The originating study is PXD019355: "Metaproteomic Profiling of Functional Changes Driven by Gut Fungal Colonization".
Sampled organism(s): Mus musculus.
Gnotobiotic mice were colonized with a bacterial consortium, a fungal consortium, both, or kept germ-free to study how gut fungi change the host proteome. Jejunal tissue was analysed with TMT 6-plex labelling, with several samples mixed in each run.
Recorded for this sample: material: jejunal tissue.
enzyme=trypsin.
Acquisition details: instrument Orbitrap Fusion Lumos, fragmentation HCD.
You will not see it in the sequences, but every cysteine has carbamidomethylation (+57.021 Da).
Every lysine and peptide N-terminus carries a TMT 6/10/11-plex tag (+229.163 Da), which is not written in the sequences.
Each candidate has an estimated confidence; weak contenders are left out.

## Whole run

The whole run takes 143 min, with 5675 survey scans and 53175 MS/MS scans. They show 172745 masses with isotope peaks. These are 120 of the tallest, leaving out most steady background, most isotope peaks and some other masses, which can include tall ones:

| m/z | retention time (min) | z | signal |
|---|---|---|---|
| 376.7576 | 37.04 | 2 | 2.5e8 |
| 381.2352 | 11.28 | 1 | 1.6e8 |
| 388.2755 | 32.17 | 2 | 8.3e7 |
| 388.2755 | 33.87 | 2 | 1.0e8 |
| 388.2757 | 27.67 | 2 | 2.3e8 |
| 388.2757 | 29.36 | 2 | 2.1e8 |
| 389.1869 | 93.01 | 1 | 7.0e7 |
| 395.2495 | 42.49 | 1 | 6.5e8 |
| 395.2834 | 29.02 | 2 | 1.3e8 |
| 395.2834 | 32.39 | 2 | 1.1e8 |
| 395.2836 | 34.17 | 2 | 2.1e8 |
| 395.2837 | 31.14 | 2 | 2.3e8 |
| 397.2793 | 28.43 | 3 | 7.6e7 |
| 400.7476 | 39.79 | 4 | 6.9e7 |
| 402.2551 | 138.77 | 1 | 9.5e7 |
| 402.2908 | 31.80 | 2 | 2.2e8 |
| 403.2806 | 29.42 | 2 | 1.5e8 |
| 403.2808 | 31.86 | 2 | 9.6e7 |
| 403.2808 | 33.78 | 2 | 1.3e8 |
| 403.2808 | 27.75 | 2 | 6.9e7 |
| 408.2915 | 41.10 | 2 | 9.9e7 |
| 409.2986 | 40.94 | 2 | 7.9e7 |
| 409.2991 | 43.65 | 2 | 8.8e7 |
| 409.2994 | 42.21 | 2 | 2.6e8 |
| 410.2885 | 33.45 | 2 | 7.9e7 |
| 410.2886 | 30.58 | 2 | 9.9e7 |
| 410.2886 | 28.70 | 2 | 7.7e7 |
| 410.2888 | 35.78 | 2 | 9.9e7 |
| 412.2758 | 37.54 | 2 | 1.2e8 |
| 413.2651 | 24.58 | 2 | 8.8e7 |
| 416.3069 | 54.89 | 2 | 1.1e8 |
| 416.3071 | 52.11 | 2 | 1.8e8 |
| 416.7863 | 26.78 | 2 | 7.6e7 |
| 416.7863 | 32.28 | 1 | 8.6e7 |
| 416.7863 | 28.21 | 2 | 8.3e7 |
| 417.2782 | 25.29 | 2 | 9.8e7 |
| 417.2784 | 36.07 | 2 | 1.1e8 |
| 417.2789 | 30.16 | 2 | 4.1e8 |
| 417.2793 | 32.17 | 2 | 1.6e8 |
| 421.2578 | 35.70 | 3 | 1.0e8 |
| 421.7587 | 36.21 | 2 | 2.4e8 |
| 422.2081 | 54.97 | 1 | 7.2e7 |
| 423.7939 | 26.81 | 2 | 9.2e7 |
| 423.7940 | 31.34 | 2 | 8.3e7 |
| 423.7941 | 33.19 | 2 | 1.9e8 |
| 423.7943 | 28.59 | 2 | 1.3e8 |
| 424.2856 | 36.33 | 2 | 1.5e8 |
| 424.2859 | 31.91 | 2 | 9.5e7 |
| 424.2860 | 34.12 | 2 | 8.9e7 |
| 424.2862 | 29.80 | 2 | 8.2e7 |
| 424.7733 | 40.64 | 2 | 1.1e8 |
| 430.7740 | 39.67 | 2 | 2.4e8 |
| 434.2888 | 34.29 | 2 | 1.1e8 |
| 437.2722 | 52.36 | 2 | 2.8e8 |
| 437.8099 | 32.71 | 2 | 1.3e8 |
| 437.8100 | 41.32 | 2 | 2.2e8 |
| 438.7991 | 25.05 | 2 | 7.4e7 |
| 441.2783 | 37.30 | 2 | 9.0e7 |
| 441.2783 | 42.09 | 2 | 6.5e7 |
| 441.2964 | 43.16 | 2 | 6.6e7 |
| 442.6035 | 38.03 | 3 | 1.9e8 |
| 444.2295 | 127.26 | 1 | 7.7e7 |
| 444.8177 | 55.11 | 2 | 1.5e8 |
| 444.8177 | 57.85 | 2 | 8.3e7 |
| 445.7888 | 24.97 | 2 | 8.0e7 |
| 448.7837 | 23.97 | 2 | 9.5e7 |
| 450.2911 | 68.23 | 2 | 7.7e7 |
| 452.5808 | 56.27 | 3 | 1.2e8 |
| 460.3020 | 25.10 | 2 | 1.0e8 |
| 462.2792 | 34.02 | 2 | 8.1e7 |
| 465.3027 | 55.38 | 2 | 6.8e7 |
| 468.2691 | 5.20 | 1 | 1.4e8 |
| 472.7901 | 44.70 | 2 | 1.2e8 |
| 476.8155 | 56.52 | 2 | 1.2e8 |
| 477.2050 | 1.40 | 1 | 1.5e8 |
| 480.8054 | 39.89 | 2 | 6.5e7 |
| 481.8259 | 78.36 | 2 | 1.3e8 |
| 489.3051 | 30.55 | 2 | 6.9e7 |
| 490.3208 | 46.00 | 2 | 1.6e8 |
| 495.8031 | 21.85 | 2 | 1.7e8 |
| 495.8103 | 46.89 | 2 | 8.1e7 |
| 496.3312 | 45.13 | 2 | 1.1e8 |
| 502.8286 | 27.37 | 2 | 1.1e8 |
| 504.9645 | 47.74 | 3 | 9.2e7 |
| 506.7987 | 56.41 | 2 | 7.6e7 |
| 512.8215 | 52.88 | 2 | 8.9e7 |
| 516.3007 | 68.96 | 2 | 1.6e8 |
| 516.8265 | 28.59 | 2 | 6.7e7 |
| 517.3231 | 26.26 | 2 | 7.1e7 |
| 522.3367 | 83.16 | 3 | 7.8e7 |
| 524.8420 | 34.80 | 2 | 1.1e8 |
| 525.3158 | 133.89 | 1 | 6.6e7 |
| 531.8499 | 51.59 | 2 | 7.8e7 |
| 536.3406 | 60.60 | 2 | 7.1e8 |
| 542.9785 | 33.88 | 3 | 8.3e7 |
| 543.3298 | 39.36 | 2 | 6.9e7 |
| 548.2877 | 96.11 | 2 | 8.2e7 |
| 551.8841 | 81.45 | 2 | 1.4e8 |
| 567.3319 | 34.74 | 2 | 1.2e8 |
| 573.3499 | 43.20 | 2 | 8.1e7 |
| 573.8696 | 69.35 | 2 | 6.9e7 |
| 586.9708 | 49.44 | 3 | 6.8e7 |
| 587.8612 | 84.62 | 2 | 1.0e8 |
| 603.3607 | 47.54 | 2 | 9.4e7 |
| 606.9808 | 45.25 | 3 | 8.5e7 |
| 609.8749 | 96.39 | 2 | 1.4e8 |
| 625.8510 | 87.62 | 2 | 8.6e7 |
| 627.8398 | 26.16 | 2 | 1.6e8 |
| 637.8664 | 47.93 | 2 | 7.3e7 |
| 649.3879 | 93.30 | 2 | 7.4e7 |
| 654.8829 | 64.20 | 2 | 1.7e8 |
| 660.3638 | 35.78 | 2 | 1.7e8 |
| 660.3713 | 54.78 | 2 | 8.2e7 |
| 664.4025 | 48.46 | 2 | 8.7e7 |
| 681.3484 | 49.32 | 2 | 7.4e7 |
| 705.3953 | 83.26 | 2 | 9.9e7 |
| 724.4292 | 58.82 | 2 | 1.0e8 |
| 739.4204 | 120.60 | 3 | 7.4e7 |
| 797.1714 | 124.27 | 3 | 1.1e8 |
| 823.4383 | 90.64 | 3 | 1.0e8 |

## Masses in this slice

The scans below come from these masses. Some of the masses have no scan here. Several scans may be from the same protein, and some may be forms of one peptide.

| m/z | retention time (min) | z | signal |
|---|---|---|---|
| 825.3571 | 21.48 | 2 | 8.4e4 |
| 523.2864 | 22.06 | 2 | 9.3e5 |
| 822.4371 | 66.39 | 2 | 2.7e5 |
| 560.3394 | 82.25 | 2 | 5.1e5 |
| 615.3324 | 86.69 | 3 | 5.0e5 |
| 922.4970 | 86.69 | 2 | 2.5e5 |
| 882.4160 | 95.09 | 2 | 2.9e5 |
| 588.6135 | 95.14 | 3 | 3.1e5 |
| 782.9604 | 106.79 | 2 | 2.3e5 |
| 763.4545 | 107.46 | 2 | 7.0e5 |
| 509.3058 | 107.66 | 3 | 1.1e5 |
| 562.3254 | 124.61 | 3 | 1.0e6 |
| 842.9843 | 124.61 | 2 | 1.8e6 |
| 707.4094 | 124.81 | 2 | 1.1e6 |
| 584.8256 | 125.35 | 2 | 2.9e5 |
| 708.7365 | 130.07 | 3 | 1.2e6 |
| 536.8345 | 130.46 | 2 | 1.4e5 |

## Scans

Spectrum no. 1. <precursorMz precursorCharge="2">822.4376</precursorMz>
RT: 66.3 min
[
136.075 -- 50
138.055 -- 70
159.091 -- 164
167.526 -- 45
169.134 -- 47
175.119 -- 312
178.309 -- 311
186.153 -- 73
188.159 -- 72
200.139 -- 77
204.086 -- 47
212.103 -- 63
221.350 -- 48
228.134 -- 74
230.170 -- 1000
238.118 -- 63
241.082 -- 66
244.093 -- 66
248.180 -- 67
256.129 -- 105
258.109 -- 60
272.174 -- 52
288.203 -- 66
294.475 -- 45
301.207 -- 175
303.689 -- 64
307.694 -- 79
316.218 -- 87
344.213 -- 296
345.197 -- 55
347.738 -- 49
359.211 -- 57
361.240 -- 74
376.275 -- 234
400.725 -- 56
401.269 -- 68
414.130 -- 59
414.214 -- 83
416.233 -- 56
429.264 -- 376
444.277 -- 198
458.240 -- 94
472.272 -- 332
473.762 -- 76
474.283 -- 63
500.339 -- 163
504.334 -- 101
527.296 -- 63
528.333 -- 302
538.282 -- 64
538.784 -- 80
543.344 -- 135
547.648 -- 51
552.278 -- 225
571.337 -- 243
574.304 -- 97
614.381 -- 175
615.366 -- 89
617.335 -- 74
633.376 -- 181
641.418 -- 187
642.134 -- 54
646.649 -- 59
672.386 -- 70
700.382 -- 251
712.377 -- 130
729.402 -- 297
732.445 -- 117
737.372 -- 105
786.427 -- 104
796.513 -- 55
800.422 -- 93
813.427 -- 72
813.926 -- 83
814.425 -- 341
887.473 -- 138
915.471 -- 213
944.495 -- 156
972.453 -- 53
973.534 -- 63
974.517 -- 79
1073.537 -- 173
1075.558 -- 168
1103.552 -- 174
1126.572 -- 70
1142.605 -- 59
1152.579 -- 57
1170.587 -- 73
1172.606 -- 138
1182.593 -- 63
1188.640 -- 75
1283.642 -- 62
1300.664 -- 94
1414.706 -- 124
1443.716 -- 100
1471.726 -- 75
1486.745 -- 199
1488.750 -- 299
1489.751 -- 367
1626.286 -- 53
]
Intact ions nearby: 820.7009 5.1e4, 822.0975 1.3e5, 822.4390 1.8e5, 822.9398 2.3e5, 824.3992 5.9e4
Fragment annotation: 159.091 [imm. W], 175.119 [y1+], 230.170 [whole tag], 238.118 [internal TPG-H2O], 256.129 [internal TPG], 288.203 [y2+], 316.218 [a1+], 344.213 [b1+], 444.277 [a2+], 458.240 [internal GTWL], 472.272 [b2+], 474.283 [y3+], 543.344 [a3+], 571.337 [b3+], 672.386 [a4+], 700.382 [b4+], 712.377 [y6-NH3+], 729.402 [y6+], 786.427 [a5+], 813.427 [parent-H2O++], 813.926 [parent-NH3++], 814.425 [b5+], 887.473 [a6+], 915.471 [b6+], 944.495 [y8+], 1073.537 [y9+], 1142.605 [a9+], 1152.579 [b9-H2O+], 1170.587 [b9+], 1172.606 [y10+], 1283.642 [y11-NH3+], 1300.664 [y11+]
Possible sequences:
1. NQVENTPGTWLR (0.99)
Source protein: 2-acylglycerol O-acyltransferase 2 (Mogat2, Q80W94)

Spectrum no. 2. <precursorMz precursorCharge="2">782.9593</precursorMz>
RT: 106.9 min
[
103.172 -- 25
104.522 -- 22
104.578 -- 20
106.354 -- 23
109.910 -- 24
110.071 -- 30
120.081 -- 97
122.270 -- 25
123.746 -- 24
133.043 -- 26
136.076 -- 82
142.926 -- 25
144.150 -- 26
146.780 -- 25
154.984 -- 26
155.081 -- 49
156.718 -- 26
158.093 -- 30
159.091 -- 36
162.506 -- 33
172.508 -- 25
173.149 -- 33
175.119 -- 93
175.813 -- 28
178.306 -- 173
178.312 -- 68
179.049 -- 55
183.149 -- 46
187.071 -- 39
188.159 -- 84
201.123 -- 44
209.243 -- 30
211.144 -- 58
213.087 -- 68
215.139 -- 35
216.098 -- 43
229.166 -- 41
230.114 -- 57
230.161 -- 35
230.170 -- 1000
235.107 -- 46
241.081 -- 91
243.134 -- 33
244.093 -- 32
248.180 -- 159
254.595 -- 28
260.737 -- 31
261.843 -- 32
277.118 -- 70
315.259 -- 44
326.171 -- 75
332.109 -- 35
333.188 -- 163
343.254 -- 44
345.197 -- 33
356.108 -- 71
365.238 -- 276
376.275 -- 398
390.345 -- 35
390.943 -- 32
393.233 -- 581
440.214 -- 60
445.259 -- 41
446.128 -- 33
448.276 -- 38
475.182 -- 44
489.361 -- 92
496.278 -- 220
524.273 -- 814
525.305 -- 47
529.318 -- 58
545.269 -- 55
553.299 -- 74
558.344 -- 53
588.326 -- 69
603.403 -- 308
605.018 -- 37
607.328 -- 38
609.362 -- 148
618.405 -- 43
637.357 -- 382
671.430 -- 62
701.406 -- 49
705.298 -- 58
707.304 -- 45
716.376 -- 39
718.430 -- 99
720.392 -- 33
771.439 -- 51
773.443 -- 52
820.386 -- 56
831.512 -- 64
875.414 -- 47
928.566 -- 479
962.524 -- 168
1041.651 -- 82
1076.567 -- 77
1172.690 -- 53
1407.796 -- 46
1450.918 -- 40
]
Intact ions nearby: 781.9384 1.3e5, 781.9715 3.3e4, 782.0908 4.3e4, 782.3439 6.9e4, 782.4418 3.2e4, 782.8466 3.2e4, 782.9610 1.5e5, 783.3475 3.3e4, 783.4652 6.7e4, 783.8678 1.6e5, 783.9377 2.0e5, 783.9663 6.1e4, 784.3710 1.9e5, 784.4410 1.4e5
Fragment annotation: 136.076 [imm. Y], 183.149 [internal LP-CO], 211.144 [internal LP], 230.170 [whole tag], 326.171 [internal PLD], 365.238 [a1+], 376.275 [y1+], 393.233 [b1+], 440.214 [internal PLDN], 489.361 [y2+], 496.278 [a2+], 524.273 [b2+], 553.299 [internal PLDNL], 603.403 [y3+], 609.362 [a3+], 637.357 [b3+], 701.406 [y4-NH3+], 718.430 [y4+], 831.512 [y5+], 928.566 [y6+], 962.524 [b6+], 1041.651 [y7+], 1076.567 [b7+], 1172.690 [y8+]
Possible sequences:
1. YMLPLDNLK (0.99)
Source protein: Dynamin-2 (Dnm2, P39054) (or a close relative)

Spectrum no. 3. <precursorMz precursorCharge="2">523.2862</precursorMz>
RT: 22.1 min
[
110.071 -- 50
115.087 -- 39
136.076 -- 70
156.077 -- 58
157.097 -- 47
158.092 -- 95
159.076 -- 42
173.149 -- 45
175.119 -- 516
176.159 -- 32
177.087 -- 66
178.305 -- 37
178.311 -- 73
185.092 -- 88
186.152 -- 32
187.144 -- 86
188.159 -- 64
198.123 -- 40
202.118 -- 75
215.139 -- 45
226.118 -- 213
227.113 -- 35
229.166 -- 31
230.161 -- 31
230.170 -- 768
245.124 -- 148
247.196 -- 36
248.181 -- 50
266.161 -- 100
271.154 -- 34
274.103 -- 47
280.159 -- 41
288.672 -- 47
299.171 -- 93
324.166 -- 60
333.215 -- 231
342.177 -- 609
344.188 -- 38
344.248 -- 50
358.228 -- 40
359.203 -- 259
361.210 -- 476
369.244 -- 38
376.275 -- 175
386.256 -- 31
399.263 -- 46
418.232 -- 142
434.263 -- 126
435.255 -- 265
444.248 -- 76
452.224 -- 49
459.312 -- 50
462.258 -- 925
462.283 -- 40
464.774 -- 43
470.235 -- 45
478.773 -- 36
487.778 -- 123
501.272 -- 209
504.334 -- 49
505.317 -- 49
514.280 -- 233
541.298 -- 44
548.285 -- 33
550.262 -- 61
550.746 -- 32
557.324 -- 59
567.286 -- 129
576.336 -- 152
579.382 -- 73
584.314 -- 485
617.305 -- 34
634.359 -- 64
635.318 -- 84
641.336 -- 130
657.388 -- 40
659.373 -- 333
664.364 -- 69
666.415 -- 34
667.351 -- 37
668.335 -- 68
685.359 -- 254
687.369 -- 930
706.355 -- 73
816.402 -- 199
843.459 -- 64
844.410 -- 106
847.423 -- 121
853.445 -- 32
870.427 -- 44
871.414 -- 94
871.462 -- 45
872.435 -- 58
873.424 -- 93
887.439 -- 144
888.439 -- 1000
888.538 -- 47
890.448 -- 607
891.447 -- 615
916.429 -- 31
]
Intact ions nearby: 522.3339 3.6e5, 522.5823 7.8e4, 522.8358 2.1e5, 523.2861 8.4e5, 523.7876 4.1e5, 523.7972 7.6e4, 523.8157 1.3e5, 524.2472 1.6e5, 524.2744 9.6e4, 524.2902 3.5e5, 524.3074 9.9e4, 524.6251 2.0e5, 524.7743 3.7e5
Fragment annotation: 157.097 [internal PS-CO], 158.092 [y1-NH3+], 175.119 [y1+], 185.092 [internal PS], 198.123 [internal PQ-CO], 226.118 [internal PQ], 230.170 [whole tag], 245.124 [y2-NH3+], 333.215 [a1+], 342.177 [y3-NH3+], 359.203 [y3+], 361.210 [b1+], 434.263 [a2+], 444.248 [b2-H2O+], 462.258 [b2+], 470.235 [y4-NH3+], 514.280 [parent-H2O++], 541.298 [b3-H2O+], 567.286 [y5-NH3+], 584.314 [y5+], 659.373 [a4+], 667.351 [y6-H2O+], 668.335 [y6-NH3+], 685.359 [y6+], 687.369 [b4+], 853.445 [b6-H2O+]
Possible sequences:
1. MTPQPSR (0.85)
Source protein: 2-acylglycerol O-acyltransferase 2 (Mogat2, Q80W94)

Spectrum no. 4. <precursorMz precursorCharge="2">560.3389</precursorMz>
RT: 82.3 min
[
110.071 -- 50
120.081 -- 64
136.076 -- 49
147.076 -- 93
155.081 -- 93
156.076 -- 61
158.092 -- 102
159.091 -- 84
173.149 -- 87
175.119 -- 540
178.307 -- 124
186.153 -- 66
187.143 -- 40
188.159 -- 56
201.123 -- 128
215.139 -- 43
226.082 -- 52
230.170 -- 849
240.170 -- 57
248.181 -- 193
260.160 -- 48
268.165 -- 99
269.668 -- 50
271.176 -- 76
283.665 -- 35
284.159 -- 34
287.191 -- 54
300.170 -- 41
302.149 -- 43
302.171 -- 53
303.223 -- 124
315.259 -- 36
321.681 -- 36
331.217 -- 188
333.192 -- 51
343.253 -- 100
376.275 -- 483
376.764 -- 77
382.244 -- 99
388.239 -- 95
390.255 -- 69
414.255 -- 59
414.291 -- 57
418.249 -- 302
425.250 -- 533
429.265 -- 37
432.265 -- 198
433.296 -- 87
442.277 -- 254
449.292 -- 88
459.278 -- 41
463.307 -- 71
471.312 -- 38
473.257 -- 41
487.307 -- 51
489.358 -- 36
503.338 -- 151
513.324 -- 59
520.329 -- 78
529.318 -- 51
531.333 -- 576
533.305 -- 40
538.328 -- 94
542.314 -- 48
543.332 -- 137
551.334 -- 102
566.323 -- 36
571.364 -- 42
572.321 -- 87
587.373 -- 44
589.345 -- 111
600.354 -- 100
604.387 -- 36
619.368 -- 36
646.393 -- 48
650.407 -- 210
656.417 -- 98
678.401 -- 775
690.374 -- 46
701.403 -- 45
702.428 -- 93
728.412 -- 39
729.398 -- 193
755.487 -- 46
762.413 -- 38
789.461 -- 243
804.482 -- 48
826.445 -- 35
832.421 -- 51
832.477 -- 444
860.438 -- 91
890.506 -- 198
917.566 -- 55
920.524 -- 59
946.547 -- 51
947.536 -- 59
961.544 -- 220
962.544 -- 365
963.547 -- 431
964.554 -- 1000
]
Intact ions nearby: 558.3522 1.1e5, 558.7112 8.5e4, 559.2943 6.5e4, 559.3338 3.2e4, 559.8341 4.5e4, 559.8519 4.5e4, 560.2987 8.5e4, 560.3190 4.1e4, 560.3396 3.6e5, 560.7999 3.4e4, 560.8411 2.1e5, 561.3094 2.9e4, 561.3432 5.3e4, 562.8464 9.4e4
Fragment annotation: 120.081 [imm. F], 158.092 [y1-NH3+], 175.119 [y1+], 230.170 [whole tag], 268.165 [internal PGI], 271.176 [y2-NH3+], 302.149 [internal FPG], 303.223 [a1+], 331.217 [b1+], 390.255 [a2+], 418.249 [b2+], 425.250 [y4-NH3+], 442.277 [y4+], 503.338 [a3+], 513.324 [b3-H2O+], 531.333 [b3+], 551.334 [parent-H2O++], 572.321 [y5-NH3+], 589.345 [y5+], 650.407 [a4+], 678.401 [b4+], 702.428 [y6+], 789.461 [y7+], 804.482 [a6+], 832.477 [b6+]
Possible sequences:
1. TSLFPGIR (0.99)
Source protein: 2-acylglycerol O-acyltransferase 2 (Mogat2, Q80W94)

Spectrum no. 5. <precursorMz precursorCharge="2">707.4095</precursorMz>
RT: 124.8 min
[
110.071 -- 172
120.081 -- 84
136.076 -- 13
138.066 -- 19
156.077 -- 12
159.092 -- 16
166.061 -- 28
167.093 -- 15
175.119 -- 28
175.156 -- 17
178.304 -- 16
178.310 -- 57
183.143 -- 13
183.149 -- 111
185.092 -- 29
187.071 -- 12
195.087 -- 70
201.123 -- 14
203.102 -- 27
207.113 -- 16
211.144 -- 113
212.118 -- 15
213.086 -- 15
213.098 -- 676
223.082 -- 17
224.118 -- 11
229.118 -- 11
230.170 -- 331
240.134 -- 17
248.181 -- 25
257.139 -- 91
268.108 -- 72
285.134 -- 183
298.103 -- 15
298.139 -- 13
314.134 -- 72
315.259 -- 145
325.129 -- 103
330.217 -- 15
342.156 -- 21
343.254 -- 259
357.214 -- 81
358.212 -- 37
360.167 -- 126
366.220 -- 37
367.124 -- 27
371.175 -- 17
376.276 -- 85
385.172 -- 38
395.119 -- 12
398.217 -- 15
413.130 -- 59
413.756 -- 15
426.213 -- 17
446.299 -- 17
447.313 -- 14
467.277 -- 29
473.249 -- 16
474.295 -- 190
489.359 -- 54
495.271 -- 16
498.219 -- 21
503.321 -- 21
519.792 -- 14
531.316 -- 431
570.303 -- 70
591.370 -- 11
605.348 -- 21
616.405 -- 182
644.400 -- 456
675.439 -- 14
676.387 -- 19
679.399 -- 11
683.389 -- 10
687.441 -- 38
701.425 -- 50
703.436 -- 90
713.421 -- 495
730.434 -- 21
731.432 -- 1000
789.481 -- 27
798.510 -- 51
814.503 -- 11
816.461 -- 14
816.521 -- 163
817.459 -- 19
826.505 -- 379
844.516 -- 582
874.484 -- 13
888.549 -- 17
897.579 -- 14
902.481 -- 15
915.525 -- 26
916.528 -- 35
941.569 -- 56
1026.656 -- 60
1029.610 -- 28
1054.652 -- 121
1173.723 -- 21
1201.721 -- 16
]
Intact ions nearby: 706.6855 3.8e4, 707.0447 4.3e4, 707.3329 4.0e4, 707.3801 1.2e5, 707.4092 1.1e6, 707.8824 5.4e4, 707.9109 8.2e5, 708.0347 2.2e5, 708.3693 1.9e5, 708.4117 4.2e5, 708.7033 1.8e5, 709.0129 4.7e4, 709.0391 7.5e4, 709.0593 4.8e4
Fragment annotation: 110.071 [imm. H], 120.081 [imm. F], 183.149 [internal LP-CO], 195.087 [y2-H2O+], 201.123 [internal IS], 211.144 [internal LP], 213.098 [y2+], 230.170 [whole tag], 257.139 [internal FH-CO], 285.134 [internal FH], 315.259 [a1+], 342.156 [y3-H2O+], 343.254 [b1+], 358.212 [internal PLF], 360.167 [y3+], 398.217 [internal LFH], 446.299 [a2+], 473.249 [y4+], 474.295 [b2+], 495.271 [internal PLFH], 503.321 [a3+], 531.316 [b3+], 570.303 [y5+], 616.405 [a4+], 644.400 [b4+], 683.389 [y6+], 703.436 [a5+], 713.421 [b5-H2O+], 731.432 [b5+], 816.521 [a6+], 826.505 [b6-H2O+], 844.516 [b6+], 941.569 [b7+], 1026.656 [a8+], 1054.652 [b8+], 1173.723 [a9+], 1201.721 [b9+]
Possible sequences:
1. IMGISLPLFHG (0.99)
Source protein: 2-acylglycerol O-acyltransferase 2 (Mogat2, Q80W94)

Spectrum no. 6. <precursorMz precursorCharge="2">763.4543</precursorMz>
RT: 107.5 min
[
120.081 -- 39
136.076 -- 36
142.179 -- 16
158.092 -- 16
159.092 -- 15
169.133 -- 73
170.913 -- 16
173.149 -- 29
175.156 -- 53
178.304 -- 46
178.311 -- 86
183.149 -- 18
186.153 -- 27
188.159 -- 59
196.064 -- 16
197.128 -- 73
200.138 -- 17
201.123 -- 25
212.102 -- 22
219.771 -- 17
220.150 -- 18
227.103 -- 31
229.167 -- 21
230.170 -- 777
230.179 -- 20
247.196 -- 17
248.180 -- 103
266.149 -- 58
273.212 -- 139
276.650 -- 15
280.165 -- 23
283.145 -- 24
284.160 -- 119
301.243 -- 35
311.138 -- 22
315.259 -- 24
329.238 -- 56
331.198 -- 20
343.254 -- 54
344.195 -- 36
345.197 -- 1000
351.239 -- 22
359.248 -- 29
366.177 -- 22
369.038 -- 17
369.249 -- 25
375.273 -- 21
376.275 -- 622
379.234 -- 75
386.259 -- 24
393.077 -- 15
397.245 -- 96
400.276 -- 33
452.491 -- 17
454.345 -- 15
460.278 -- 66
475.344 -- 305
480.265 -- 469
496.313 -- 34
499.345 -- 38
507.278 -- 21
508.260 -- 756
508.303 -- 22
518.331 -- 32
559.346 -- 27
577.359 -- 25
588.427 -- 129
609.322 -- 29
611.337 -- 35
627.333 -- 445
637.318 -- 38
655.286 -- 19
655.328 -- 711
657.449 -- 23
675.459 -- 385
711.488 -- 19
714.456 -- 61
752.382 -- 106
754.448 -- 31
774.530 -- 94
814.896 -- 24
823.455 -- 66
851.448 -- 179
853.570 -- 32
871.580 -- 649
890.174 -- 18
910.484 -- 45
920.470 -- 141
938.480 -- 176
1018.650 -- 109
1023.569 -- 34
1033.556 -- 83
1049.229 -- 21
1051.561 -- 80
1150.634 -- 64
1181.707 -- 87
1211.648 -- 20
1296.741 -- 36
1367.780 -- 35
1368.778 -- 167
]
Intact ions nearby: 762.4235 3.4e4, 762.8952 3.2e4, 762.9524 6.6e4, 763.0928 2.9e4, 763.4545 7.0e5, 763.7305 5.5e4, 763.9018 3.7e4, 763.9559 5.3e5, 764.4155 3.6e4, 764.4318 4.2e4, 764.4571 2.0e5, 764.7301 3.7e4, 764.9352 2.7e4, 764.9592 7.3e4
Fragment annotation: 120.081 [imm. F], 136.076 [imm. Y], 169.133 [internal PV-CO], 197.128 [internal PV], 201.123 [internal SL], 230.170 [whole tag], 266.149 [internal PVS-H2O], 283.145 [internal YF-CO], 284.160 [internal PVS], 311.138 [internal YF], 344.195 [internal FPV], 345.197 [b1+], 359.248 [y1-NH3+], 376.275 [y1+], 397.245 [internal PVSL], 475.344 [y2+], 480.265 [a2+], 496.313 [internal PVSLV], 508.260 [b2+], 588.427 [y3+], 627.333 [a3+], 637.318 [b3-H2O+], 655.328 [b3+], 657.449 [y4-H2O+], 675.459 [y4+], 752.382 [b4+], 754.448 [parent-H2O++], 774.530 [y5+], 823.455 [a5+], 851.448 [b5+], 853.570 [y6-H2O+], 871.580 [y6+], 910.484 [a6+], 920.470 [b6-H2O+], 938.480 [b6+], 1018.650 [y7+], 1023.569 [a7+], 1033.556 [b7-H2O+], 1051.561 [b7+], 1150.634 [b8+], 1181.707 [y8+]
Possible sequences:
1. DYFPVSLVK (0.99)
Source protein: 2-acylglycerol O-acyltransferase 2 (Mogat2, Q80W94)

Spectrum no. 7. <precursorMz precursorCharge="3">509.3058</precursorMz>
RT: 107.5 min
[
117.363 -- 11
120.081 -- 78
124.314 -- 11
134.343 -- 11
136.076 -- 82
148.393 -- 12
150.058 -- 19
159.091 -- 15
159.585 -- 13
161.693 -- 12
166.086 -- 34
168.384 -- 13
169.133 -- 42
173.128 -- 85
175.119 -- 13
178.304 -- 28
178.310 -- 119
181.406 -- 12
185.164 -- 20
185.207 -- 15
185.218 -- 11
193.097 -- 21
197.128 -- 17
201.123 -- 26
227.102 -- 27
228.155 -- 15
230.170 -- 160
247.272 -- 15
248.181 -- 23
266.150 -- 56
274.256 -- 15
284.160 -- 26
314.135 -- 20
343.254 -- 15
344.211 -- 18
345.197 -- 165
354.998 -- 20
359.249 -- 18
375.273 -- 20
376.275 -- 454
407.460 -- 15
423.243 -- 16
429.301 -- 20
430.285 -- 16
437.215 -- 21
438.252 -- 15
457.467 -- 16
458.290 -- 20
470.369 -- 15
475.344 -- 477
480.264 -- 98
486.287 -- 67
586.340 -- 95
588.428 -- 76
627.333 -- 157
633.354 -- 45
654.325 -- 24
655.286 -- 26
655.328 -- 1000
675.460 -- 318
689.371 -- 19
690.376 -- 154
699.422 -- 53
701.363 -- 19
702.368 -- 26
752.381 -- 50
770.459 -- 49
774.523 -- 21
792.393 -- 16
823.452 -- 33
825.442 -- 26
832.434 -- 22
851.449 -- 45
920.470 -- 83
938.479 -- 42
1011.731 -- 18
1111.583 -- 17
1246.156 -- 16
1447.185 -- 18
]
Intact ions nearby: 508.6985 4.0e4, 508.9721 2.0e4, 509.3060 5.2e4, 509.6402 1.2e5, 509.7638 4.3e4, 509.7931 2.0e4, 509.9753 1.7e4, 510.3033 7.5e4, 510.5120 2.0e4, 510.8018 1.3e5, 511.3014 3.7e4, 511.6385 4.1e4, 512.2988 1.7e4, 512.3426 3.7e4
The same neutral mass as scan 6, at another charge and at about the same time. Shared peaks include scan 6's b4+, b5+, b6+, y1+, y2+, y3+, y4+ and y5+.
Fragment annotation: 120.081 [imm. F], 136.076 [imm. Y], 169.133 [internal PV-CO], 173.128 [internal SL-CO], 197.128 [internal PV], 201.123 [internal SL], 230.170 [whole tag], 266.150 [internal PVS-H2O], 284.160 [internal PVS], 345.197 [b1+], 359.249 [y1-NH3+], 376.275 [y1+], 475.344 [y2+], 480.264 [a2+], 588.428 [y3+], 627.333 [a3+], 655.328 [b3+], 675.460 [y4+], 752.381 [b4+], 774.523 [y5+], 823.452 [a5+], 851.449 [b5+], 920.470 [b6-H2O+], 938.479 [b6+]
Possible sequences:
1. DYFPVSLVK (0.99)
Source protein: 2-acylglycerol O-acyltransferase 2 (Mogat2, Q80W94)

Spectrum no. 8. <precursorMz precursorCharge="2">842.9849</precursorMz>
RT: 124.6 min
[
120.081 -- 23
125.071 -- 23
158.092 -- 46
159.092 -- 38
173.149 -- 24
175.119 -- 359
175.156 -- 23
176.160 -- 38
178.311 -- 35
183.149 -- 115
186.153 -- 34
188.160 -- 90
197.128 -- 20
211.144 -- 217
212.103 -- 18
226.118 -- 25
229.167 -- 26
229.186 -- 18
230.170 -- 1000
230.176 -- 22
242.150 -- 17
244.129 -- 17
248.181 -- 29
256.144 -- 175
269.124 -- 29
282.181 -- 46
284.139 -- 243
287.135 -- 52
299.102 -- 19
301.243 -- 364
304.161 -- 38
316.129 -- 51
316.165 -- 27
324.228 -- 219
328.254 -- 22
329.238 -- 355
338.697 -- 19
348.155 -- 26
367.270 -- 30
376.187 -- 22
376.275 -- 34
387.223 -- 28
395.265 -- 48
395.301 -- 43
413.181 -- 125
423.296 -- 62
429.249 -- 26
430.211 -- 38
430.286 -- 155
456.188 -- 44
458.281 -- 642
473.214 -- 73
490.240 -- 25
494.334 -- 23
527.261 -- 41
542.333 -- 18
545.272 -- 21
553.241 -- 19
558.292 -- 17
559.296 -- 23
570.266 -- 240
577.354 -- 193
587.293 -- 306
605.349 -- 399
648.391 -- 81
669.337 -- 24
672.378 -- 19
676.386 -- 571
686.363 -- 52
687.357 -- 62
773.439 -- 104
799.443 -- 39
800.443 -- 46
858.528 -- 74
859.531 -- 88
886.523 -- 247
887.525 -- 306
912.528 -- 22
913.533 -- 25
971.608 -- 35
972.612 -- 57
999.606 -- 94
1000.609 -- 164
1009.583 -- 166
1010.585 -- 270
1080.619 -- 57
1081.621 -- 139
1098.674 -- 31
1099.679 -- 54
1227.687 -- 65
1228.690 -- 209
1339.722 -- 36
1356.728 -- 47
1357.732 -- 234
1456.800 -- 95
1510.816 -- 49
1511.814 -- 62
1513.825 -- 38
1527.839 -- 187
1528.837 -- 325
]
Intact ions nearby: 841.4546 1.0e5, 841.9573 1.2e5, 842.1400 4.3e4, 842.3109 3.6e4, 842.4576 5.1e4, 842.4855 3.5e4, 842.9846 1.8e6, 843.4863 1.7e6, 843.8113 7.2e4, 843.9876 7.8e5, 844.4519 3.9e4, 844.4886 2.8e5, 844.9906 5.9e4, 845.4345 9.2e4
Fragment annotation: 120.081 [imm. F], 158.092 [y1-NH3+], 159.092 [imm. W], 175.119 [y1+], 183.149 [internal PL-CO], 197.128 [internal VP], 211.144 [internal PL], 230.170 [whole tag], 256.144 [internal PW-CO], 282.181 [internal APL], 284.139 [internal PW], 287.135 [y2-NH3+], 301.243 [a1+], 304.161 [y2+], 316.129 [internal WE], 316.165 [internal FAP], 324.228 [internal PLL], 329.238 [b1+], 348.155 [internal EFA], 395.265 [internal APLL], 413.181 [internal PWE], 423.296 [internal PLLV], 429.249 [internal FAPL], 430.286 [a2+], 458.281 [b2+], 473.214 [y3-NH3+], 490.240 [y3+], 570.266 [y4-NH3+], 577.354 [a3+], 587.293 [y4+], 605.349 [b3+], 648.391 [a4+], 669.337 [y5-NH3+], 676.386 [b4+], 686.363 [y5+], 773.439 [b5+], 799.443 [y6+], 858.528 [a6+], 886.523 [b6+], 912.528 [y7+], 971.608 [a7+], 999.606 [b7+], 1009.583 [y8+], 1080.619 [y9+], 1098.674 [b8+], 1227.687 [y10+], 1356.728 [y11+]
Possible sequences:
1. VEFAPLLVPWER (0.99)
Source protein: 2-acylglycerol O-acyltransferase 2 (Mogat2, Q80W94)

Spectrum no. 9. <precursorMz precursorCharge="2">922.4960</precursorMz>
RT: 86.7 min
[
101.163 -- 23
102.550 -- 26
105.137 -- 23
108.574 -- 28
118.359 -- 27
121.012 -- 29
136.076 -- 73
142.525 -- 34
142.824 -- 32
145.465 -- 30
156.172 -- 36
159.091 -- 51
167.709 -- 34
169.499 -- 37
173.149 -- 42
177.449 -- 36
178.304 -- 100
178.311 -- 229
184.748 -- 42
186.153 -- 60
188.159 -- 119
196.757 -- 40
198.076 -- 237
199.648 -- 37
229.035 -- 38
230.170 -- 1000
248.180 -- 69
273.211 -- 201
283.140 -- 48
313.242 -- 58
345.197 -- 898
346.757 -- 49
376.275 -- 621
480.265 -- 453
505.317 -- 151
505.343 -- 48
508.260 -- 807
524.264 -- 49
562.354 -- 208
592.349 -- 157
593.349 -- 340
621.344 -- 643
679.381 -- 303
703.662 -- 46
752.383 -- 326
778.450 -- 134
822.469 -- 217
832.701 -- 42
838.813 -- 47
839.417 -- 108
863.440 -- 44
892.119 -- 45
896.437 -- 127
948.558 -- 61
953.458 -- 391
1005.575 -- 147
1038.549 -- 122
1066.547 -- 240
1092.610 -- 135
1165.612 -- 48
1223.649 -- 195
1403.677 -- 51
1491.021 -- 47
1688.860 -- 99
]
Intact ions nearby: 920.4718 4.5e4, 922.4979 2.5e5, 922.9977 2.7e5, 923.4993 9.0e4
Fragment annotation: 136.076 [imm. Y], 230.170 [whole tag], 345.197 [b1+], 376.275 [y1+], 480.265 [a2+], 505.317 [y2+], 508.260 [b2+], 592.349 [y3+], 593.349 [a3+], 621.344 [b3+], 679.381 [y4+], 752.383 [b4+], 778.450 [y5+], 839.417 [b5+], 896.437 [b6+], 948.558 [y7+], 953.458 [b7+], 1005.575 [y8+], 1038.549 [a8+], 1066.547 [b8+], 1092.610 [y9+], 1165.612 [b9+], 1223.649 [y10+]
Possible sequences:
1. DYIMSGGLVSSEK (0.99)
Source protein: 2-acylglycerol O-acyltransferase 2 (Mogat2, Q80W94)

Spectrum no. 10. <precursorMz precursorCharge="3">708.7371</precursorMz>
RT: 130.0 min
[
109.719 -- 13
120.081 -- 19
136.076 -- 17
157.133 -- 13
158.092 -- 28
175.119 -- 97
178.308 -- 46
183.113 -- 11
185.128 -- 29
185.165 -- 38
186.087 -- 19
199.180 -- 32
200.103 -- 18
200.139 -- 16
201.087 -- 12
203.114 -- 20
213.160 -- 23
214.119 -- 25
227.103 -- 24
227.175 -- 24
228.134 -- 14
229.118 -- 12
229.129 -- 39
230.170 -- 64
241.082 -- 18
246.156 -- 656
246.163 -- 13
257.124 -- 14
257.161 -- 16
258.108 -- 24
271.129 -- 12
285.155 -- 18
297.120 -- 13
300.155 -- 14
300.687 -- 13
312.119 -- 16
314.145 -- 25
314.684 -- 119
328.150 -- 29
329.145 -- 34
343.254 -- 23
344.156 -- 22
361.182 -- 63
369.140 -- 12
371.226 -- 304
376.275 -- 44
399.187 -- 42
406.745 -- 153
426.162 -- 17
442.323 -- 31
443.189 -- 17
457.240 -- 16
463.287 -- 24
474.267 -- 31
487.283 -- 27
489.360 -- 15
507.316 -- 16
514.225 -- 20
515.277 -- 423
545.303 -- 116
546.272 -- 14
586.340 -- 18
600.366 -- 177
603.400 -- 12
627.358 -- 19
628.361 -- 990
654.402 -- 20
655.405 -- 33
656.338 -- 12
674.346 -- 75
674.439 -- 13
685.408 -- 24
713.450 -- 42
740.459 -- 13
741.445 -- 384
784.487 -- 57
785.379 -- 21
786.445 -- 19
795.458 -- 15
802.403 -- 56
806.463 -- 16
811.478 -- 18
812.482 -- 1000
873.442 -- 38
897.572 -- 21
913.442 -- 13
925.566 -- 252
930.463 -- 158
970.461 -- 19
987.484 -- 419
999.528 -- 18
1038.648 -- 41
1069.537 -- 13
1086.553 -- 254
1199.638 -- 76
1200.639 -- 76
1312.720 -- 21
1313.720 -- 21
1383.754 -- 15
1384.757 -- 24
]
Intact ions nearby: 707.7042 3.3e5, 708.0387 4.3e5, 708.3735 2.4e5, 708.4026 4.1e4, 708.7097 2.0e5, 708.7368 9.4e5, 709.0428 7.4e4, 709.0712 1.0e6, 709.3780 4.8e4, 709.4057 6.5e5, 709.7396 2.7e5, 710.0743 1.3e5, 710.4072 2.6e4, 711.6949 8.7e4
Fragment annotation: 157.133 [internal LA-CO], 158.092 [y1-NH3+], 175.119 [y1+], 185.128 [internal LA], 185.165 [internal IV-CO], 186.087 [internal GGA], 199.180 [internal LL-CO], 200.103 [internal AQ], 200.139 [internal NL-CO], 201.087 [internal EA], 213.160 [internal IV], 214.119 [internal VGG], 227.175 [internal LL], 228.134 [internal NL], 229.118 [internal LD], 229.129 [y2-NH3+], 230.170 [whole tag], 246.156 [y2+], 257.124 [internal GAQ], 258.108 [internal QE], 285.155 [internal GNL], 300.155 [internal ALD], 314.145 [internal GGAQ], 329.145 [internal AQE], 344.156 [y3-NH3+], 361.182 [y3+], 457.240 [y4-NH3+], 474.267 [y4+], 487.283 [a4+], 515.277 [b4+], 545.303 [y5+], 600.366 [a5+], 628.361 [b5+], 656.338 [y6-H2O+], 674.346 [y6+], 713.450 [a6+], 741.445 [b6+], 784.487 [a7+], 785.379 [y7-NH3+], 795.458 [b7-NH3+], 802.403 [y7+], 812.482 [b7+], 873.442 [y8+], 897.572 [a8+], 913.442 [y9-NH3+], 925.566 [b8+], 930.463 [y9+], 970.461 [y10-NH3+], 987.484 [y10+], 1038.648 [b9+], 1086.553 [y11+], 1199.638 [y12+], 1200.639 [y12+ M+1], 1312.720 [y13+], 1313.720 [y13+ M+1], 1383.754 [y14+], 1384.757 [y14+ M+1]
Possible sequences:
1. GGGNLLAIIVGGAQEALDAR (0.99)
Source protein: 2-acylglycerol O-acyltransferase 2 (Mogat2, Q80W94)

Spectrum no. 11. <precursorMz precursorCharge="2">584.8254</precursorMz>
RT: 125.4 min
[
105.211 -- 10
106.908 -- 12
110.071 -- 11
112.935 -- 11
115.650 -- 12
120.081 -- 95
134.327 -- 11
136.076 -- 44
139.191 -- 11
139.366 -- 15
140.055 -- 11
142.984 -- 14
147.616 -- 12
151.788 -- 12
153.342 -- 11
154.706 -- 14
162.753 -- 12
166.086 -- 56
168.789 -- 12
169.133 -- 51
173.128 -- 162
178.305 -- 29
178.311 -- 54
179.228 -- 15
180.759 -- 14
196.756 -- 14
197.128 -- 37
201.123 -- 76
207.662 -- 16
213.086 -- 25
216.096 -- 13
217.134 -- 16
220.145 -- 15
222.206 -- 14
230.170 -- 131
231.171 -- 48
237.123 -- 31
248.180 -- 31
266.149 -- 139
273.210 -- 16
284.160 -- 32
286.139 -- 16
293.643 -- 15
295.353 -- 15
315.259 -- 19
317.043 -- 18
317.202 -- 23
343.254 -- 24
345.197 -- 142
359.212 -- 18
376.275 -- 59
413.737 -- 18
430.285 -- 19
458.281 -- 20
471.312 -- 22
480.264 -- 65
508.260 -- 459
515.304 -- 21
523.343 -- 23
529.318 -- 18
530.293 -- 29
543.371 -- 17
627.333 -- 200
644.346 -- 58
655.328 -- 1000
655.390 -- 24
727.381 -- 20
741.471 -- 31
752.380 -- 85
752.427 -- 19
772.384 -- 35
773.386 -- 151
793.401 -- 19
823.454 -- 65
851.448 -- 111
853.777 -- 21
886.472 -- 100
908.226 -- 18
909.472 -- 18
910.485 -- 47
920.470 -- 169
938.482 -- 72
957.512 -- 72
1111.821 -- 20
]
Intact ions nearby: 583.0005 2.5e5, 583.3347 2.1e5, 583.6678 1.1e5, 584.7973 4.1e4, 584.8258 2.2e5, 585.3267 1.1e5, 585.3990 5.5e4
Compared with scan 6, the neutral mass is about 357.26 Da lighter. The peaks in common include scan 6's b1+, b2+, b3+, b4+, b5+ and b6+. Moved by the same mass: that scan's y3+ to 231.171 (y2+ here).
Fragment annotation: 120.081 [imm. F], 136.076 [imm. Y], 169.133 [internal PV-CO], 173.128 [internal SL-CO], 197.128 [internal PV], 201.123 [internal SL], 230.170 [whole tag], 231.171 [y2+], 266.149 [internal PVS-H2O], 284.160 [internal PVS], 317.202 [a1+], 345.197 [b1+], 480.264 [a2+], 508.260 [b2+], 627.333 [a3+], 655.328 [b3+], 752.380 [b4+], 823.454 [a5+], 851.448 [b5+], 910.485 [a6+], 920.470 [b6-H2O+], 938.482 [b6+]
Possible sequences:
1. DYFPVSLV (0.95)
Source protein: 2-acylglycerol O-acyltransferase 2 (Mogat2, Q80W94)

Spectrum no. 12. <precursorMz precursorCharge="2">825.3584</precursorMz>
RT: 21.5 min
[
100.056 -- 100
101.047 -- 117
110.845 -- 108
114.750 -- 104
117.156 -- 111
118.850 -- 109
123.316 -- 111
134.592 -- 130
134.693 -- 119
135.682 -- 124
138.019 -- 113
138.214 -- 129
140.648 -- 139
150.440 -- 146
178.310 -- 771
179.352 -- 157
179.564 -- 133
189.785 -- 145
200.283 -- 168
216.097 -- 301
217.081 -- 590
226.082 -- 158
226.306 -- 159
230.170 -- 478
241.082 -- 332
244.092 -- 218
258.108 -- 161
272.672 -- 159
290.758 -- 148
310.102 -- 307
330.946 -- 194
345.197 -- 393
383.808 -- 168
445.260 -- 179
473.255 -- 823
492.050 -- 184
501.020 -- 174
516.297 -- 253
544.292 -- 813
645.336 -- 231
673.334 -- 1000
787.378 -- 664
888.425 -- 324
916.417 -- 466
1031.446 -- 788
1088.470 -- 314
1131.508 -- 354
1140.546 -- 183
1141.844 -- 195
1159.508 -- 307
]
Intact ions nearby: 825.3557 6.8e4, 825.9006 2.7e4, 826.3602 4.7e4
Fragment annotation: 216.097 [y2-H2O+], 217.081 [y2-NH3+], 226.082 [internal EN-H2O], 230.170 [whole tag], 244.092 [internal EN], 258.108 [internal QE], 345.197 [b1+], 445.260 [a2+], 473.255 [b2+], 516.297 [a3+], 544.292 [b3+], 645.336 [a4+], 673.334 [b4+], 787.378 [b5+], 888.425 [a6+], 916.417 [b6+], 1031.446 [b7+], 1088.470 [b8+], 1131.508 [a9+], 1159.508 [b9+]
Possible sequences:
1. DQAENEDGAQENT (0.99)
Source protein: Dynamin-2 (Dnm2, P39054)

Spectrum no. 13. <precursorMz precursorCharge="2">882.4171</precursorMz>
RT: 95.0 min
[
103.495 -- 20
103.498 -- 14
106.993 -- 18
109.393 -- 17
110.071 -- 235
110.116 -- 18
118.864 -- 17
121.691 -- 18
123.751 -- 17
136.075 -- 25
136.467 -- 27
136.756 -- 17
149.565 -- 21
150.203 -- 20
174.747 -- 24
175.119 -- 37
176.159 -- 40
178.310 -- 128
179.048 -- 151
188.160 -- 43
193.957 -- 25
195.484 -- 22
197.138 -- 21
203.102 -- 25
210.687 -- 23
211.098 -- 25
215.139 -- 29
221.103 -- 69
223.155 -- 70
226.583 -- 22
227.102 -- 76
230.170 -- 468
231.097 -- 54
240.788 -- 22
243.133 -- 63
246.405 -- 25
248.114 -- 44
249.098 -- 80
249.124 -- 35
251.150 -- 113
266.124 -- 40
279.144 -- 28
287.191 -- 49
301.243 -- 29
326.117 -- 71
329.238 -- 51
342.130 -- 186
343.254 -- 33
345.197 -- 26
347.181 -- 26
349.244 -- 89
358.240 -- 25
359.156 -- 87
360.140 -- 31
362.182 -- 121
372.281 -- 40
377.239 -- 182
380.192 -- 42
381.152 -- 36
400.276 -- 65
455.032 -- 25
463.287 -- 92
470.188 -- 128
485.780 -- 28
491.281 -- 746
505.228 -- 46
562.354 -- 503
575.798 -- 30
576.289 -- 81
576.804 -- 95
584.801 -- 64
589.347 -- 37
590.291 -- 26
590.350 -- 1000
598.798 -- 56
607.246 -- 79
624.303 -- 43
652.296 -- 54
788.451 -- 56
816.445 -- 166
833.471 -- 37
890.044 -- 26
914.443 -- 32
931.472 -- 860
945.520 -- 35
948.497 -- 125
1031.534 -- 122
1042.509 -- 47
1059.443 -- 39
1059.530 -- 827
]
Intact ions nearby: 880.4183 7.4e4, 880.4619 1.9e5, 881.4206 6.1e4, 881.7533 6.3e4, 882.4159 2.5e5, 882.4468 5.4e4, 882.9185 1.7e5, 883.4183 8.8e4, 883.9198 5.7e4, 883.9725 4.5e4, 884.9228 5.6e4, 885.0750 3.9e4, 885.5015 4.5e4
Fragment annotation: 110.071 [imm. H], 179.048 [y1+], 215.139 [internal LE-CO], 223.155 [internal HL-CO], 227.102 [internal PE], 230.170 [whole tag], 243.133 [internal LE], 251.150 [internal HL], 266.124 [internal QH], 326.117 [y2+], 342.130 [internal PED], 349.244 [a1+], 362.182 [internal HLE-H2O], 377.239 [b1+], 380.192 [internal HLE], 381.152 [internal DQH], 463.287 [a2+], 470.188 [internal PEDQ], 491.281 [b2+], 562.354 [a3+], 590.291 [b8-NH3++], 590.350 [b3+], 598.798 [b8++], 607.246 [internal PEDQH], 788.451 [a5+], 816.445 [b5+], 914.443 [b6-NH3+], 931.472 [b6+], 1031.534 [a7+], 1042.509 [b7-NH3+], 1059.530 [b7+]
Possible sequences:
1. FNVPEDQHLEFC (0.98)
Source protein: 2-acylglycerol O-acyltransferase 2 (Mogat2, Q80W94)

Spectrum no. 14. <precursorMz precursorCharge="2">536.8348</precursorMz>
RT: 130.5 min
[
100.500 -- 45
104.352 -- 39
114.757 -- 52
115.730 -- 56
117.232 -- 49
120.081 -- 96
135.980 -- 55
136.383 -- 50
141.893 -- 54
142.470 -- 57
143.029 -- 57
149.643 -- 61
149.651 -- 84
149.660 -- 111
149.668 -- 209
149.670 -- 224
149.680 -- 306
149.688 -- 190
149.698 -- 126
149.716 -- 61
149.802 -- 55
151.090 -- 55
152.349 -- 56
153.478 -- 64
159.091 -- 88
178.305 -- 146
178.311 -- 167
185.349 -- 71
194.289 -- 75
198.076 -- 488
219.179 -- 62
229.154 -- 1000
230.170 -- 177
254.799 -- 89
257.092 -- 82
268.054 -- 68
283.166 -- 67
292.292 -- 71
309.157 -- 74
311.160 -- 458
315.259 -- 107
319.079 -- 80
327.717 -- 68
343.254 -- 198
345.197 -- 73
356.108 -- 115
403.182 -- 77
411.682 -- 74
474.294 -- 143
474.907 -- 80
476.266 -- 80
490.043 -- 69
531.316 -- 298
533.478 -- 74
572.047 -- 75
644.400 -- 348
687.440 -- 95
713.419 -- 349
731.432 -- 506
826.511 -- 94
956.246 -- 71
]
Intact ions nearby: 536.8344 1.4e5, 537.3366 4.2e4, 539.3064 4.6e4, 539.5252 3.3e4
Against scan 5, the neutral mass is about 341.15 Da lighter. Recurring here: that scan's b1+, b2+, b3+, b4+ and b5+. Moved by the same mass: that scan's y5+ to 229.154 (y2+ here).
Fragment annotation: 229.154 [y2+], 230.170 [whole tag], 315.259 [a1+], 343.254 [b1+], 474.294 [b2+], 531.316 [b3+], 644.400 [b4+], 713.419 [b5-H2O+], 731.432 [b5+], 826.511 [b6-H2O+]
Possible sequences:
1. IMGISLPL (0.99)
Source protein: 2-acylglycerol O-acyltransferase 2 (Mogat2, Q80W94)

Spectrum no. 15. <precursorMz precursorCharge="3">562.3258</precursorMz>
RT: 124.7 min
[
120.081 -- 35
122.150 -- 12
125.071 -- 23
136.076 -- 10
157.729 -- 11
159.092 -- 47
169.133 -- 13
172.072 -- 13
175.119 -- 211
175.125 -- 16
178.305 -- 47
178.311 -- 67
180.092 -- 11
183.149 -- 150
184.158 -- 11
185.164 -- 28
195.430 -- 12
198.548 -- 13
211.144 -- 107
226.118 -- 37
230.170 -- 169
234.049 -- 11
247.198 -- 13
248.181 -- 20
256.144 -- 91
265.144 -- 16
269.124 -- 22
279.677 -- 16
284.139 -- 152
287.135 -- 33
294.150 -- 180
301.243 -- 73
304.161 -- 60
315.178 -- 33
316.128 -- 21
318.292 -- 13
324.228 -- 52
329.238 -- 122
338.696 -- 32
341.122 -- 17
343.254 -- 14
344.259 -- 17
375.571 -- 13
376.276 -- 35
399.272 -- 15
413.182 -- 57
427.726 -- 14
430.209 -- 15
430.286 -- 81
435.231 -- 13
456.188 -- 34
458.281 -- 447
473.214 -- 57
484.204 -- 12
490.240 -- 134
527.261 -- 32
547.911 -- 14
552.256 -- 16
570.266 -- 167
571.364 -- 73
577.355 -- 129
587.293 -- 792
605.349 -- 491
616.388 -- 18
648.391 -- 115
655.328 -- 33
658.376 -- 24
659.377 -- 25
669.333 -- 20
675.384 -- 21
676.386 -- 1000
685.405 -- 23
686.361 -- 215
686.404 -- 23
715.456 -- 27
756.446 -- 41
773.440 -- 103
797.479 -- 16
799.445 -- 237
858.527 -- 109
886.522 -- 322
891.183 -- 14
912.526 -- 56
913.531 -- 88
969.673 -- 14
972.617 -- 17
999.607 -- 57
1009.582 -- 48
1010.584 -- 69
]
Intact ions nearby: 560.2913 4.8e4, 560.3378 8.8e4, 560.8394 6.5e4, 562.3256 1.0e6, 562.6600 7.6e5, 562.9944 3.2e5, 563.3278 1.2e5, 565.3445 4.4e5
The same neutral mass as scan 8, in a different charge state and at about the same time. Recurring here: that scan's y1+, y2+, y3+, y4+, y5+, y6+, y7+ and y8+.
Fragment annotation: 120.081 [imm. F], 159.092 [imm. W], 175.119 [y1+], 183.149 [internal PL-CO], 211.144 [internal PL], 230.170 [whole tag], 256.144 [internal PW-CO], 284.139 [internal PW], 287.135 [y2-NH3+], 294.150 [y4++], 301.243 [a1+], 304.161 [y2+], 316.128 [internal WE], 324.228 [internal PLL], 329.238 [b1+], 413.182 [internal PWE], 430.286 [a2+], 458.281 [b2+], 473.214 [y3-NH3+], 490.240 [y3+], 570.266 [y4-NH3+], 577.355 [a3+], 587.293 [y4+], 605.349 [b3+], 648.391 [a4+], 658.376 [b4-H2O+], 669.333 [y5-NH3+], 676.386 [b4+], 686.361 [y5+], 773.440 [b5+], 799.445 [y6+], 858.527 [a6+], 886.522 [b6+], 912.526 [y7+], 999.607 [b7+], 1009.582 [y8+]
Possible sequences:
1. VEFAPLLVPWER (0.99)
Source protein: 2-acylglycerol O-acyltransferase 2 (Mogat2, Q80W94)

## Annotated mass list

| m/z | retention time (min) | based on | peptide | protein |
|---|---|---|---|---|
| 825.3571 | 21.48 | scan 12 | DQAENEDGAQENT | Dnm2 |
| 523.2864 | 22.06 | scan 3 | MTPQPSR | Mogat2 |
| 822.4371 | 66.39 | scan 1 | NQVENTPGTWLR | Mogat2 |
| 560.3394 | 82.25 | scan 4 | TSLFPGIR | Mogat2 |
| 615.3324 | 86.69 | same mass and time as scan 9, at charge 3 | DYIMSGGLVSSEK | Mogat2 |
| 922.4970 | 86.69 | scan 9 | DYIMSGGLVSSEK | Mogat2 |
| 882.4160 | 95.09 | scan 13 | FNVPEDQHLEFC | Mogat2 |
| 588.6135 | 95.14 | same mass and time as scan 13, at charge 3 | FNVPEDQHLEFC | Mogat2 |
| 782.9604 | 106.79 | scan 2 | YMLPLDNLK | Dnm2 (or a close relative) |
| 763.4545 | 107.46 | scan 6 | DYFPVSLVK | Mogat2 |
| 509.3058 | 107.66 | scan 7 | DYFPVSLVK | Mogat2 |
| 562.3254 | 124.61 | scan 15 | VEFAPLLVPWER | Mogat2 |
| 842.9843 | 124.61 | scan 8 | VEFAPLLVPWER | Mogat2 |
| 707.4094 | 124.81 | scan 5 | IMGISLPLFHG | Mogat2 |
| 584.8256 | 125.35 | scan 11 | DYFPVSLV | Mogat2 |
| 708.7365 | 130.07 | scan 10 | GGGNLLAIIVGGAQEALDAR | Mogat2 |
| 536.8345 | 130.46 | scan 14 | IMGISLPL | Mogat2 |

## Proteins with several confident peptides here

- Scans 1, 3, 4, 5, 6, 7, 8, 9, 10, 11, 13, 14 and 15: 11 peptides of 2-acylglycerol O-acyltransferase 2 (Mogat2, Q80W94). These scans cover residues 2-13, 85-93, 129-136, 153-165, 176-195, 233-244, 253-263, 292-298 and 323-334 of its 334 residues.
- Scans 2 and 12: 2 peptides of Dynamin-2 (Dnm2, P39054). These scans cover residues 563-571 and 630-642 of its 870 residues. 1 of the peptides could also come from a close relative.